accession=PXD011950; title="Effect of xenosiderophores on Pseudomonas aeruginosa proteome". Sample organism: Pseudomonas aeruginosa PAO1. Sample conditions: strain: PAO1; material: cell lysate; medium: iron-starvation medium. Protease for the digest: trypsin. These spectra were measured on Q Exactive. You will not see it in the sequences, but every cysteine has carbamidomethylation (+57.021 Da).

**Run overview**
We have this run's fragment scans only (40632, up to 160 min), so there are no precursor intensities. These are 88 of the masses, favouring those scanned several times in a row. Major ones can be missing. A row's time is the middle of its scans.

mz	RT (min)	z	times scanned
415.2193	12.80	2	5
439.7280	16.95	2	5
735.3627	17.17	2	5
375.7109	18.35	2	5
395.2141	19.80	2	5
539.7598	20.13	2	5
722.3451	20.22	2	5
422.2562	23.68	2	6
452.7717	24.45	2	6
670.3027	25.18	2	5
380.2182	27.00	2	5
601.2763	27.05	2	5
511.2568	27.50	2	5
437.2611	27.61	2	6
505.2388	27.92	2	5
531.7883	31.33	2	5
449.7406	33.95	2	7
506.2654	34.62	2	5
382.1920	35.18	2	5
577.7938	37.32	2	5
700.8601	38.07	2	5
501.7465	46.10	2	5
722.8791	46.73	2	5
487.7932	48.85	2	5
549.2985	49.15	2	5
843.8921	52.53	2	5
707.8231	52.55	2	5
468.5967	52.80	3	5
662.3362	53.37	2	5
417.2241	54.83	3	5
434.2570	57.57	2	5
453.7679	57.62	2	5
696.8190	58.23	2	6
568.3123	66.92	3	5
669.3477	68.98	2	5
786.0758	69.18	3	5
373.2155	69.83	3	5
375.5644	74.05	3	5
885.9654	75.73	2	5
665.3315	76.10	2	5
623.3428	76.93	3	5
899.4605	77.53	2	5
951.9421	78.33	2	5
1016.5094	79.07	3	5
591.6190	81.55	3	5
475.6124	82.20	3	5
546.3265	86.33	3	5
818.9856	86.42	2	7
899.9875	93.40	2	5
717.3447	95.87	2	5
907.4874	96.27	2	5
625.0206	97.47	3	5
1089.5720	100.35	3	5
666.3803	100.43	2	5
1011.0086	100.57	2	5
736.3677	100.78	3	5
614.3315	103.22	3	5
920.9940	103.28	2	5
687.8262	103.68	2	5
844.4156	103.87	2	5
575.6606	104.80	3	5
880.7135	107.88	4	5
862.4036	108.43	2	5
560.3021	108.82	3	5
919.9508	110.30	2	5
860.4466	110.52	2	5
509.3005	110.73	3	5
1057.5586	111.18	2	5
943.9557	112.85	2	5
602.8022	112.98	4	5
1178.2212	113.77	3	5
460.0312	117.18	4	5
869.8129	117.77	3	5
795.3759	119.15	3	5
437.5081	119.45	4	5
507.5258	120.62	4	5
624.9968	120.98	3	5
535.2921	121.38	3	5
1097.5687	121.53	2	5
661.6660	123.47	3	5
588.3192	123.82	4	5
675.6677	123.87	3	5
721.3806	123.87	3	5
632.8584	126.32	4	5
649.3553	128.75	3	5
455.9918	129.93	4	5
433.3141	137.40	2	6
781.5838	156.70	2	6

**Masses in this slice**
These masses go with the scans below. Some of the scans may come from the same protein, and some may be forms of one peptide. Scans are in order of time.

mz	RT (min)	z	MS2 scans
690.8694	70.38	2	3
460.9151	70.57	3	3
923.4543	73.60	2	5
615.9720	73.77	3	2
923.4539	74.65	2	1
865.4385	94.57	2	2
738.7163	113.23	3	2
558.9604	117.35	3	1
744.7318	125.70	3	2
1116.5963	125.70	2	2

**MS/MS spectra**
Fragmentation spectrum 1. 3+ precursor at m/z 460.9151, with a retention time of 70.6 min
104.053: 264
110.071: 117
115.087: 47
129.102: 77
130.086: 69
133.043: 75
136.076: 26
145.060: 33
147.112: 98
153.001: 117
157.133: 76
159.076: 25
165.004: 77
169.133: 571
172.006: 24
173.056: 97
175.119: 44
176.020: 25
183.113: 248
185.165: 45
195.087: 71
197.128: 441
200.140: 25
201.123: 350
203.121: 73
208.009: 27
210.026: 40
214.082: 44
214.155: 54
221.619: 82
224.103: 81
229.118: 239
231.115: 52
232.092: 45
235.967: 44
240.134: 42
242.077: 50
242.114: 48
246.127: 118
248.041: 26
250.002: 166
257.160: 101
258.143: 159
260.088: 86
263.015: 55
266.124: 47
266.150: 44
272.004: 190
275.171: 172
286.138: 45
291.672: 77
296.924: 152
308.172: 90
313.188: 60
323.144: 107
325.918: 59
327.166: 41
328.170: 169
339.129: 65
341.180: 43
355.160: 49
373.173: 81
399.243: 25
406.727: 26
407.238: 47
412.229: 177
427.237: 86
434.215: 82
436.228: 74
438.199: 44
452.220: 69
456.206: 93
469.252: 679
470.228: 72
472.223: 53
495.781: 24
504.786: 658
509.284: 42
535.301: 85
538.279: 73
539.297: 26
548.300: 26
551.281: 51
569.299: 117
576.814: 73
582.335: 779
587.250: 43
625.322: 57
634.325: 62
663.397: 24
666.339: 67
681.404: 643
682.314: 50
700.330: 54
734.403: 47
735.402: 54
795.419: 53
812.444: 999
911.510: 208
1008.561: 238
Explained peaks:
147.112,y1 +K
275.171,y2 +Q
412.229,y3 +H
469.252,y4 +G
582.335,y5 +I
291.672,y5^2
681.404,y6 +V
812.444,y7 +M
406.727,y7^2
911.510,y8 +V
1008.561,y9 +P
504.786,y9^2
548.300,y10^2 +S
576.814,y11^2 +G
634.325,y12^2 +D
229.118,b2 +LD
286.138,b3 +G
373.173,b4 +S
470.228,b5 +P
569.299,b6 +V
700.330,b7 +M
129.102,y1-18
130.086,y1-17
257.160,y2-18
795.419,y7-17
539.297,y10-18^2
625.322,y12-18^2
355.160,b4-18
452.220,b5-18
551.281,b6-18
682.314,b7-18
201.123,a2
258.143,a3
145.060,internal-GS
169.133,internal-PV-28
173.056,internal-DG
195.087,internal-GH
197.128,internal-PV
203.121,internal-VM-28
224.103,internal-GSP-18
231.115,internal-VM
242.077,internal-DGS-18
242.114,internal-GSP
260.088,internal-DGS
266.124,internal-HQ
308.172,internal-IGH
323.144,internal-GHQ
328.170,internal-PVM
341.180,internal-GSPV
407.238,internal-VIGH
427.237,internal-PVMV
436.228,internal-IGHQ
104.053,M immonium
110.071,H immonium
Suggested sequence: LDGSPVMVIGHQK - 0.99
Protein: Acetyl-coenzyme A carboxylase carboxyl transferase subunit alpha (accA, Q9HXZ2)

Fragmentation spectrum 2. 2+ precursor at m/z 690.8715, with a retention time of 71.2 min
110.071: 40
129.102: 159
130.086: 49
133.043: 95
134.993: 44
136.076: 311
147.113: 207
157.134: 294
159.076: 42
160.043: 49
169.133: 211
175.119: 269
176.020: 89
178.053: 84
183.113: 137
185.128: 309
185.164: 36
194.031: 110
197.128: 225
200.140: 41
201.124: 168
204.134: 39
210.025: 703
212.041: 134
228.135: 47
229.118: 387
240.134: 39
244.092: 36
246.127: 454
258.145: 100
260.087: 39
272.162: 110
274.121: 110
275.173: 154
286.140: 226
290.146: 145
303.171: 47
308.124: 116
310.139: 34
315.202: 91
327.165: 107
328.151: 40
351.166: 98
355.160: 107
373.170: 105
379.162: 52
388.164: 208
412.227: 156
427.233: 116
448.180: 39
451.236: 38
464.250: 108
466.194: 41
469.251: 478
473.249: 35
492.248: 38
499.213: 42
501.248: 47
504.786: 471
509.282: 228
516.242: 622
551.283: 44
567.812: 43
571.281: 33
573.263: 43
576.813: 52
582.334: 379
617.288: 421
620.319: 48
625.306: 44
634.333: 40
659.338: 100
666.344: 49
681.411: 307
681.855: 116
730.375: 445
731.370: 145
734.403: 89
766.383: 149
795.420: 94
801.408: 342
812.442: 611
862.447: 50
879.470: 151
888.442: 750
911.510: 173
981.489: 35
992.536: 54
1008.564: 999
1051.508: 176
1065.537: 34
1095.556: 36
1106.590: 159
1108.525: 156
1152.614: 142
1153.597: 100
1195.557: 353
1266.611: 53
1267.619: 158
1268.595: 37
Same neutral mass as scan 1, in a different charge state. The peaks in common include scan 1's y5, y6, y7, y8, y9, y9^2, y11^2 and y12^2.
Explained peaks:
147.113,y1 +K
275.173,y2 +Q
412.227,y3 +H
469.251,y4 +G
582.334,y5 +I
681.411,y6 +V
812.442,y7 +M
911.510,y8 +V
1008.564,y9 +P
504.786,y9^2
1152.614,y11 +GS
576.813,y11^2
634.333,y12^2 +D
229.118,b2 +LD
286.140,b3 +G
373.170,b4 +S
129.102,y1-18
130.086,y1-17
795.420,y7-17
567.812,y11-18^2
355.160,b4-18
551.283,b6-18
201.124,a2
258.145,a3
681.855,prec-18^2
260.087,internal-DGS
110.071,H immonium
Suggested sequence: LDGSPVMVIGHQK - 0.99
Protein: Acetyl-coenzyme A carboxylase carboxyl transferase subunit alpha (accA, Q9HXZ2)
Likely also present: IASGYSALTPEDR (2+, m/z 690.34): y1 175.119, b2 185.128, b3 272.162, y2 290.146, b5 492.248, y4 516.242, y5 617.288, y6 730.375, y7 801.408, y8 888.442, y9 1051.508, y10 1108.525, y11 1195.557

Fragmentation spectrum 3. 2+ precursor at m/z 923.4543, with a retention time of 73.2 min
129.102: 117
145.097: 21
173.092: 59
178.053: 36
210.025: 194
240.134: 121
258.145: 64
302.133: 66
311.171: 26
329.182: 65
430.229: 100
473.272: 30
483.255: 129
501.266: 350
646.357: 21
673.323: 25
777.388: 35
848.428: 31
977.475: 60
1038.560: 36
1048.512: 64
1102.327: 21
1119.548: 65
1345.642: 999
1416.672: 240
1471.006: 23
Explained peaks:
646.357,y6
777.388,y7 +M
848.428,y8 +A
977.475,y9 +E
1048.512,y10 +A
1119.548,y11 +A
1345.642,y13 +PE
673.323,y13^2
1416.672,y14 +A
173.092,b2 +TA
302.133,b3 +E
430.229,b4 +K
501.266,b5 +A
483.255,b5-18
145.097,a2
473.272,a5
240.134,internal-EK-18
258.145,internal-EK
311.171,internal-AEK-18
329.182,internal-AEK
Suggested sequence: TAEKAPEAAEAMGITAER - 0.99
Protein: Acetyl-coenzyme A carboxylase carboxyl transferase subunit alpha (accA, Q9HXZ2)

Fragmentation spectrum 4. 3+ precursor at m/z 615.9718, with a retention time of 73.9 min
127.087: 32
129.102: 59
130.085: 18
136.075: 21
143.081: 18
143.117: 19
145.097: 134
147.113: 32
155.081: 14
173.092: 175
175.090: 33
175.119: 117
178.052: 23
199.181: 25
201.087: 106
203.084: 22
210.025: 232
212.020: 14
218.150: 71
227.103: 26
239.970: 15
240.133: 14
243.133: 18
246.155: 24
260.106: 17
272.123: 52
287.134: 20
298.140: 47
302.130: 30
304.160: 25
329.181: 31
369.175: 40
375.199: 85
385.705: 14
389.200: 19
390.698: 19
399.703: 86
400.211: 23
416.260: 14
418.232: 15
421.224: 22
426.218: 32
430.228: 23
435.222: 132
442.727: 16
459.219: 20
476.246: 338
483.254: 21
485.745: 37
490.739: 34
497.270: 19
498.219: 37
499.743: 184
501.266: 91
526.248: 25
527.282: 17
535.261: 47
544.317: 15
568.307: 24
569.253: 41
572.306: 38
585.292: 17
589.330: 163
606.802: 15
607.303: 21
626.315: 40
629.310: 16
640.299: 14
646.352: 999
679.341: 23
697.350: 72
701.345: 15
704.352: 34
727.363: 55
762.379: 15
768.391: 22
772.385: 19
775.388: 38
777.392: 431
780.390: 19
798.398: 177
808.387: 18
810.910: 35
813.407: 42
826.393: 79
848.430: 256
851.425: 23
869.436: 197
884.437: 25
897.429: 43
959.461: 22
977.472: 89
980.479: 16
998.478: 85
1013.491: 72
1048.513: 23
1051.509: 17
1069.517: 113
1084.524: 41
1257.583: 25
The same neutral mass as scan 3, in a different charge state. Shared peaks include scan 3's b2, b4, b5, y6, y7, y8, y9 and y10.
Explained peaks:
175.119,y1 +R
304.160,y2 +E
375.199,y3 +A
476.246,y4 +T
589.330,y5 +I
646.352,y6 +G
777.392,y7 +M
389.200,y7^2
848.430,y8 +A
977.472,y9 +E
1048.513,y10 +A
173.092,b2 +TA
430.228,b4 +EK
501.266,b5 +A
727.363,b7 +PE
798.398,b8 +A
399.703,b8^2
869.436,b9 +A
435.222,b9^2
998.478,b10 +E
499.743,b10^2
1069.517,b11 +A
535.261,b11^2
1257.583,b13 +MG
287.134,y2-17
459.219,y4-17
572.306,y5-17
959.461,y9-18
155.081,b2-18
483.254,b5-18
780.390,b8-18
390.698,b8-18^2
851.425,b9-18
426.218,b9-18^2
490.739,b10-18^2
1051.509,b11-18
145.097,a2
143.081,internal-AA
175.090,internal-AM-28
201.087,internal-AE
203.084,internal-AM
227.103,internal-PE
260.106,internal-AMG
272.123,internal-EAA
298.140,internal-APE
329.181,internal-AEK
369.175,internal-APEA
498.219,internal-PEAAE
569.253,internal-PEAAEA
Suggested sequence: TAEKAPEAAEAMGITAER - 0.99
Protein: Acetyl-coenzyme A carboxylase carboxyl transferase subunit alpha (accA, Q9HXZ2)

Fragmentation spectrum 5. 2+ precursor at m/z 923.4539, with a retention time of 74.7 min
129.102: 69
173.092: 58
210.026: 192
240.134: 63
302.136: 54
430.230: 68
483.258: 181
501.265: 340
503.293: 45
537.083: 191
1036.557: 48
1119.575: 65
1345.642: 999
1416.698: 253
Same neutral mass as scan 4, at another charge. Recurring here: scan 4's b2, b4 and b5.
Explained peaks:
1345.642,y13
1416.698,y14 +A
173.092,b2 +TA
302.136,b3 +E
430.230,b4 +K
501.265,b5 +A
483.258,b5-18
Suggested sequence: TAEKAPEAAEAMGITAER - 0.60
Protein: Acetyl-coenzyme A carboxylase carboxyl transferase subunit alpha (accA, Q9HXZ2), if the peptide is right

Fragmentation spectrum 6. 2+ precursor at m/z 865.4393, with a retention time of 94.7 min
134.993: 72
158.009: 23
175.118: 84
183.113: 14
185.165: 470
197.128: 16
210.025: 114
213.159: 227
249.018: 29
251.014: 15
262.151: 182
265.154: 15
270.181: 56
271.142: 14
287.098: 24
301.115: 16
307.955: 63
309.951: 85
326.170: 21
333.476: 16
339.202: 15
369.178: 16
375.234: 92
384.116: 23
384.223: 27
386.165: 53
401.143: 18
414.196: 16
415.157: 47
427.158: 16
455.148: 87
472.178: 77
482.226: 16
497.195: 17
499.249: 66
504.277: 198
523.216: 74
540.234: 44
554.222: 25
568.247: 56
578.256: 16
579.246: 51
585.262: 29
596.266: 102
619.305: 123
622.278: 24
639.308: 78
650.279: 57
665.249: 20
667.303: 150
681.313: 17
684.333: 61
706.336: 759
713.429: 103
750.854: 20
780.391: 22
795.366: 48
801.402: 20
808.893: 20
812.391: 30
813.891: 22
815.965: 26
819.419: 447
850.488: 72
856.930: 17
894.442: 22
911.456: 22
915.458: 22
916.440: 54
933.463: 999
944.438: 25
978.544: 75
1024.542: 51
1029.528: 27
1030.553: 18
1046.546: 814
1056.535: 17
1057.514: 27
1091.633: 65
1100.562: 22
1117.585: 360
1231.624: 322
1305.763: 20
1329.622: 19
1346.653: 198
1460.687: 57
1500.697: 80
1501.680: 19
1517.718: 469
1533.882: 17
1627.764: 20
Explained peaks:
175.118,y1 +R
262.151,y2 +S
375.234,y3 +I
504.277,y4 +E
619.305,y5 +D
706.336,y6 +S
819.419,y7 +I
933.463,y8 +N
1046.546,y9 +L
1117.585,y10 +A
1231.624,y11 +N
1346.653,y12 +D
1460.687,y13 +N
1517.718,y14 +G
808.893,y15^2 +V
213.159,b2 +LV
270.181,b3 +G
384.223,b4 +N
499.249,b5 +D
684.333,b7 +NA
911.456,b9 +LN
1024.542,b10 +I
801.402,y7-18
915.458,y8-18
916.440,y8-17
1029.528,y9-17
1100.562,y10-17
1329.622,y12-17
1500.697,y14-17
750.854,y14-17^2
482.226,b5-17
596.266,b6-17
667.303,b7-17
780.391,b8-17
185.165,a2
856.930,prec-17^2
271.142,internal-VGN
287.098,internal-GND
301.115,internal-DNA
386.165,internal-VGND
401.143,internal-GNDN
414.196,internal-DNAL
415.157,internal-NDNA
Suggested sequence: LVGNDNALNISDEISR - 0.99
Protein: Acetyl-coenzyme A carboxylase carboxyl transferase subunit alpha (accA, Q9HXZ2)
Likely also present: VPVETLIQHPVTQLR (2+, m/z 865.50): b2 197.128, y6 713.429, y7 850.488, y8 978.544, y9 1091.633, y11 1305.763, y13 1533.882

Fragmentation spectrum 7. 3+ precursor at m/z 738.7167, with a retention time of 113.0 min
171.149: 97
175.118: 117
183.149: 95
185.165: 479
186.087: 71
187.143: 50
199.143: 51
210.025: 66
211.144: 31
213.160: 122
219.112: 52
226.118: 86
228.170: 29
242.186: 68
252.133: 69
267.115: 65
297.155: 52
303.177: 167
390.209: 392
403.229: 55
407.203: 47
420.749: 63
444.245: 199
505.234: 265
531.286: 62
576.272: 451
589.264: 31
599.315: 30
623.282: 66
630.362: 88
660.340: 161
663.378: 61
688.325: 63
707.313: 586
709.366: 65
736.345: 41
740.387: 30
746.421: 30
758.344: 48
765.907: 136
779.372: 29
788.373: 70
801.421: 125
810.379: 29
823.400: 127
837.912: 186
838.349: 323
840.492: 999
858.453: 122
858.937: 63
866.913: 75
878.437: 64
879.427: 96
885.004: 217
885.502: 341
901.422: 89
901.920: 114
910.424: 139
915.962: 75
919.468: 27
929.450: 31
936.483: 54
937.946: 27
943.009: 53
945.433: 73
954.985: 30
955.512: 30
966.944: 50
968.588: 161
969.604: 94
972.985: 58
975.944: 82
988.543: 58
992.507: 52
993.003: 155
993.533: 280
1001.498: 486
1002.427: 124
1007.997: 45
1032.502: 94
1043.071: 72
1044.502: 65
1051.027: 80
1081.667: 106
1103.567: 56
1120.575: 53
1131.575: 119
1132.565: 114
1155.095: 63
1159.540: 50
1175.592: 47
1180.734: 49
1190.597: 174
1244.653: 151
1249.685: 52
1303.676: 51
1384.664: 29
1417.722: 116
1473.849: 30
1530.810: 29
Relative to scan 6, the neutral mass is about 484.26 Da heavier. The peaks in common include scan 6's b2. Shifted by that mass: scan 6's y2 to 746.421 (y6 here), y4 to 988.543 (y8 here), y5 to 1103.567 (y9 here), y6 to 1190.597 (y10 here), y7 to 1303.676 (y11 here).
Explained peaks:
746.421,y6
988.543,y8 +EI
1103.567,y9 +D
1190.597,y10 +S
1303.676,y11 +I
1417.722,y12 +N
709.366,y12^2
1530.810,y13 +L
765.907,y13^2
801.421,y14^2 +A
858.453,y15^2 +N
915.962,y16^2 +D
972.985,y17^2 +N
1001.498,y18^2 +G
1051.027,y19^2 +V
213.160,b2 +LV
185.165,a2
242.186,a3
Suggested sequence: LVGNDNALNISDEISRLQDK - 0.99
Protein: Acetyl-coenzyme A carboxylase carboxyl transferase subunit alpha (accA, Q9HXZ2)

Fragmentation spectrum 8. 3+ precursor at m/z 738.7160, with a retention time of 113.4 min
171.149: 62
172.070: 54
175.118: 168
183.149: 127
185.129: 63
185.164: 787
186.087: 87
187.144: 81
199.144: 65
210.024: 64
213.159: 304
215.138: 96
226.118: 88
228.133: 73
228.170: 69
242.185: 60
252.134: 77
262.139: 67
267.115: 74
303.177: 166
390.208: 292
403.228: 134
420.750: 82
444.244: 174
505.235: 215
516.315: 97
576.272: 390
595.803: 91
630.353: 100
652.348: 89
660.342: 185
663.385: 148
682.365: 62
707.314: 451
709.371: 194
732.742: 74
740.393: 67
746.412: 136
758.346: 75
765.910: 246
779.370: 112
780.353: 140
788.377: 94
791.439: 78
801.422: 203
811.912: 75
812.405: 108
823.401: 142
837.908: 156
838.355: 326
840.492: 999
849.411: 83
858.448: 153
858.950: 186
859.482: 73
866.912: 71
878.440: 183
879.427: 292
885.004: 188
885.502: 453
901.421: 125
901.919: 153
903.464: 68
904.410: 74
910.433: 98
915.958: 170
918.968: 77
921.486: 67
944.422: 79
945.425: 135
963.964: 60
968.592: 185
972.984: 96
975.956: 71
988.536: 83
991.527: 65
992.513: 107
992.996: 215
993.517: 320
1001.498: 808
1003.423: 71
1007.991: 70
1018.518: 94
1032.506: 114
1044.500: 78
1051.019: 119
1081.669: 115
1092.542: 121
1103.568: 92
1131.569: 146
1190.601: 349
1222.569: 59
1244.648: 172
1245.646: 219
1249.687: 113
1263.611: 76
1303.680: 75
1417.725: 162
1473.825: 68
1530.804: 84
Same precursor as scan 7 and at about the same time. The peaks in common include scan 7's y13, y13^2, y14^2, y15^2, y16^2, y17^2, y18^2 and y19^2.
Explained peaks:
262.139,y2 +DK
746.412,y6
988.536,y8 +EI
1103.568,y9 +D
1190.601,y10 +S
595.803,y10^2
1303.680,y11 +I
652.348,y11^2
1417.725,y12 +N
709.371,y12^2
1530.804,y13 +L
765.910,y13^2
801.422,y14^2 +A
858.448,y15^2 +N
915.958,y16^2 +D
972.984,y17^2 +N
1001.498,y18^2 +G
1051.019,y19^2 +V
213.159,b2 +LV
963.964,y17-18^2
185.164,a2
242.185,a3
858.950,y15^2 M+1
Suggested sequence: LVGNDNALNISDEISRLQDK - 0.99
Protein: Acetyl-coenzyme A carboxylase carboxyl transferase subunit alpha (accA, Q9HXZ2)

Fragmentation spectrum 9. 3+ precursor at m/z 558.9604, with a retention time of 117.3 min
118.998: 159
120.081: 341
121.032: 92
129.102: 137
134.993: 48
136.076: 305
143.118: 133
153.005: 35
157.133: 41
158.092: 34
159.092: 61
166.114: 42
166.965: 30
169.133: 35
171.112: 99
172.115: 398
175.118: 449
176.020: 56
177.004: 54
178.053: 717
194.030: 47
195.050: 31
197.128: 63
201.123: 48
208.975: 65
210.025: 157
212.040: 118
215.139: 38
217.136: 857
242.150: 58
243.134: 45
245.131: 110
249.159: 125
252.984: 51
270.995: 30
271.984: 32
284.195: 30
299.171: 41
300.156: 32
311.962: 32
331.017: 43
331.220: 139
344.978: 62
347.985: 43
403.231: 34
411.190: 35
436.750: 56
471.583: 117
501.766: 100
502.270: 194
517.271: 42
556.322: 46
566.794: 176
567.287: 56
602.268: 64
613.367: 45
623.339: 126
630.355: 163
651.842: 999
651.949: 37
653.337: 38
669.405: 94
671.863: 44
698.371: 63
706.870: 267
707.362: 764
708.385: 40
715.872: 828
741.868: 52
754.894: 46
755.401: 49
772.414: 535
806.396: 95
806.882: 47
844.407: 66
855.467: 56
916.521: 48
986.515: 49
Explained peaks:
175.118,y1 +R
331.220,y2 +R
166.114,y2^2
436.750,y7^2
502.270,y8^2 +M
566.794,y9^2 +E
623.339,y10^2 +L
651.842,y11^2 +G
715.872,y12^2 +Q
772.414,y13^2 +L
245.131,b2 +ML
158.092,y1-17
556.322,y4-17
669.405,y5-17
855.467,y7-17
706.870,y12-18^2
707.362,y12-17^2
741.868,b13-18^2
217.136,a2
143.118,internal-GL-28
171.112,internal-GL
215.139,internal-LE-28
242.150,internal-LQ
243.134,internal-LE
299.171,internal-LQG
300.156,internal-GLE
Suggested sequence: MLQGLEMGELLERR - 0.99
Protein: Acetyl-coenzyme A carboxylase carboxyl transferase subunit alpha (accA, Q9HXZ2)

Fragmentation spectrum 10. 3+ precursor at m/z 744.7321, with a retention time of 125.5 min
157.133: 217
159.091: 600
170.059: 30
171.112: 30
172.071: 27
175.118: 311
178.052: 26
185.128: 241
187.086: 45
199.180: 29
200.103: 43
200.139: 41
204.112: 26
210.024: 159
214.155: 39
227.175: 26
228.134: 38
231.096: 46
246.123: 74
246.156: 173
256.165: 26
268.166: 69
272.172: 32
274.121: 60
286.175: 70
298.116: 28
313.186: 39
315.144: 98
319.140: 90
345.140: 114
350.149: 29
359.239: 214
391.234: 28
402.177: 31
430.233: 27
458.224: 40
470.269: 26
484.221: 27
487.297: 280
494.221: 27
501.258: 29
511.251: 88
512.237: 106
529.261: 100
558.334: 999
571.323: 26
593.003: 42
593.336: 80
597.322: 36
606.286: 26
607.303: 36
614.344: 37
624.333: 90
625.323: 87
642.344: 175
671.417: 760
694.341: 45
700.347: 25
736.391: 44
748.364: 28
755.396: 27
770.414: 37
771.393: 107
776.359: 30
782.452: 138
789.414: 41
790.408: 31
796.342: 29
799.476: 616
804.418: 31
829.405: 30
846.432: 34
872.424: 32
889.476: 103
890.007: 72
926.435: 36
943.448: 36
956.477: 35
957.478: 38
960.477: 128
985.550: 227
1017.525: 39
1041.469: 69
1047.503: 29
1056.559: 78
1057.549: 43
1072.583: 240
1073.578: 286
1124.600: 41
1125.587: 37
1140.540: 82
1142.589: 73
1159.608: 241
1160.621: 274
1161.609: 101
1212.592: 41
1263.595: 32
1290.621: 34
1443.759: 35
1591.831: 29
Explained peaks:
175.118,y1 +R
246.156,y2 +A
359.239,y3 +L
487.297,y4 +Q
558.334,y5 +A
671.417,y6 +I
799.476,y7 +Q
985.550,y8 +W
1072.583,y9 +S
1159.608,y10 +S
1443.759,y13 +GNL
185.128,b2 +AL
286.175,b3 +T
529.261,b5 +EN
642.344,b6 +I
789.414,b7 +F
846.432,b8 +G
960.477,b9 +N
470.269,y4-17
782.452,y7-17
268.166,b3-18
511.251,b5-18
512.237,b5-17
624.333,b6-18
625.323,b6-17
829.405,b8-17
943.448,b9-17
1142.589,b11-18
157.133,a2
172.071,internal-GN
200.103,internal-AQ
200.139,internal-NI-28
228.134,internal-NI
231.096,internal-TE
313.186,internal-QIA
315.144,internal-WQ
319.140,internal-FGN
345.140,internal-TEN
402.177,internal-SWQ
458.224,internal-LTEN
159.091,W immonium
1073.578,y9 M+1
1160.621,y10 M+1
Suggested sequence: ALTENIFGNLSSWQIAQLAR - 0.99
Protein: Acetyl-coenzyme A carboxylase carboxyl transferase subunit alpha (accA, Q9HXZ2)

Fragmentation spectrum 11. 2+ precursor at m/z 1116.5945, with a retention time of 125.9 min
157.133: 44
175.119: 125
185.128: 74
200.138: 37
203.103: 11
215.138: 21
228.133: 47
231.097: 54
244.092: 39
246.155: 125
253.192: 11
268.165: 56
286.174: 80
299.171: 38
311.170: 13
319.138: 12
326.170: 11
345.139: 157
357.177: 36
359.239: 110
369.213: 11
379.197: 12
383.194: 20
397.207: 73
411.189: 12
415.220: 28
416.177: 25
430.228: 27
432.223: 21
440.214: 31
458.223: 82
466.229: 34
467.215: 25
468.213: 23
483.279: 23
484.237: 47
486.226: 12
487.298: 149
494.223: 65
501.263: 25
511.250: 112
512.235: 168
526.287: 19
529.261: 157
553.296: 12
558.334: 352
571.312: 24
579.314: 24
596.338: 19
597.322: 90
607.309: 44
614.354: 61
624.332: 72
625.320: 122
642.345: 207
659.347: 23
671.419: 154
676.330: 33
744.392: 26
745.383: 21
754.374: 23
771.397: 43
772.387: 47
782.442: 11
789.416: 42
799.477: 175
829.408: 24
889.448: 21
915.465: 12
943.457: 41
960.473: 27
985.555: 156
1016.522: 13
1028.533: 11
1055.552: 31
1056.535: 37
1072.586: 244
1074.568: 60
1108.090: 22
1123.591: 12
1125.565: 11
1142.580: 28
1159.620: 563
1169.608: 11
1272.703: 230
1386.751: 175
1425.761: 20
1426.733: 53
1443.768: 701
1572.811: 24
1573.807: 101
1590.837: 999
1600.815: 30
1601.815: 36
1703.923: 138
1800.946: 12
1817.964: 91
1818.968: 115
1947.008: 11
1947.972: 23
The same neutral mass as scan 10, in a different charge state and at about the same time. The peaks in common include that scan's y4, y5, y6, y7, y8, y9, y10 and y13.
Explained peaks:
175.119,y1 +R
246.155,y2 +A
359.239,y3 +L
487.298,y4 +Q
558.334,y5 +A
671.419,y6 +I
799.477,y7 +Q
985.555,y8 +W
1072.586,y9 +S
1159.620,y10 +S
1272.703,y11 +L
1386.751,y12 +N
1443.768,y13 +G
1590.837,y14 +F
1703.923,y15 +I
1817.964,y16 +N
1947.008,y17 +E
185.128,b2 +AL
286.174,b3 +T
415.220,b4 +E
529.261,b5 +N
642.345,b6 +I
789.416,b7 +F
960.473,b9 +GN
571.312,y10-18^2
1425.761,y13-18
1426.733,y13-17
1572.811,y14-18
1573.807,y14-17
1800.946,y16-17
268.165,b3-18
397.207,b4-18
511.250,b5-18
512.235,b5-17
624.332,b6-18
625.320,b6-17
771.397,b7-18
772.387,b7-17
829.408,b8-17
943.457,b9-17
1055.552,b10-18
1056.535,b10-17
1142.580,b11-18
157.133,a2
501.263,a5
614.354,a6
200.138,internal-NI-28
203.103,internal-TE-28
215.138,internal-LT
228.133,internal-NI
231.097,internal-TE
244.092,internal-EN
319.138,internal-FGN
345.139,internal-TEN
357.177,internal-ENI
432.223,internal-NIFG
458.223,internal-LTEN
1818.968,y16 M+1
Suggested sequence: ALTENIFGNLSSWQIAQLAR - 0.99
Protein: Acetyl-coenzyme A carboxylase carboxyl transferase subunit alpha (accA, Q9HXZ2)

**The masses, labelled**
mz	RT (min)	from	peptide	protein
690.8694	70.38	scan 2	LDGSPVMVIGHQK	accA
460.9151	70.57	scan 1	LDGSPVMVIGHQK	accA
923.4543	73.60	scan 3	TAEKAPEAAEAMGITAER	accA
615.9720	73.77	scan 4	TAEKAPEAAEAMGITAER	accA
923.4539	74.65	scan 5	TAEKAPEAAEAMGITAER (uncertain)	accA, if the peptide is right
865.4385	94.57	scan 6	LVGNDNALNISDEISR	accA
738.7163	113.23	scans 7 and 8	LVGNDNALNISDEISRLQDK	accA
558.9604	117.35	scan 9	MLQGLEMGELLERR	accA
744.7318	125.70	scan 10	ALTENIFGNLSSWQIAQLAR	accA
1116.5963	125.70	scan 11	ALTENIFGNLSSWQIAQLAR	accA

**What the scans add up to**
- Scans 1, 2, 3, 4, 6, 7, 8, 9, 10 and 11: 6 peptides of Acetyl-coenzyme A carboxylase carboxyl transferase subunit alpha (accA, Q9HXZ2). These scans cover residues 24-43, 46-65, 105-117, 237-254 and 293-306 of its 316 residues. Scan 5 may belong here too.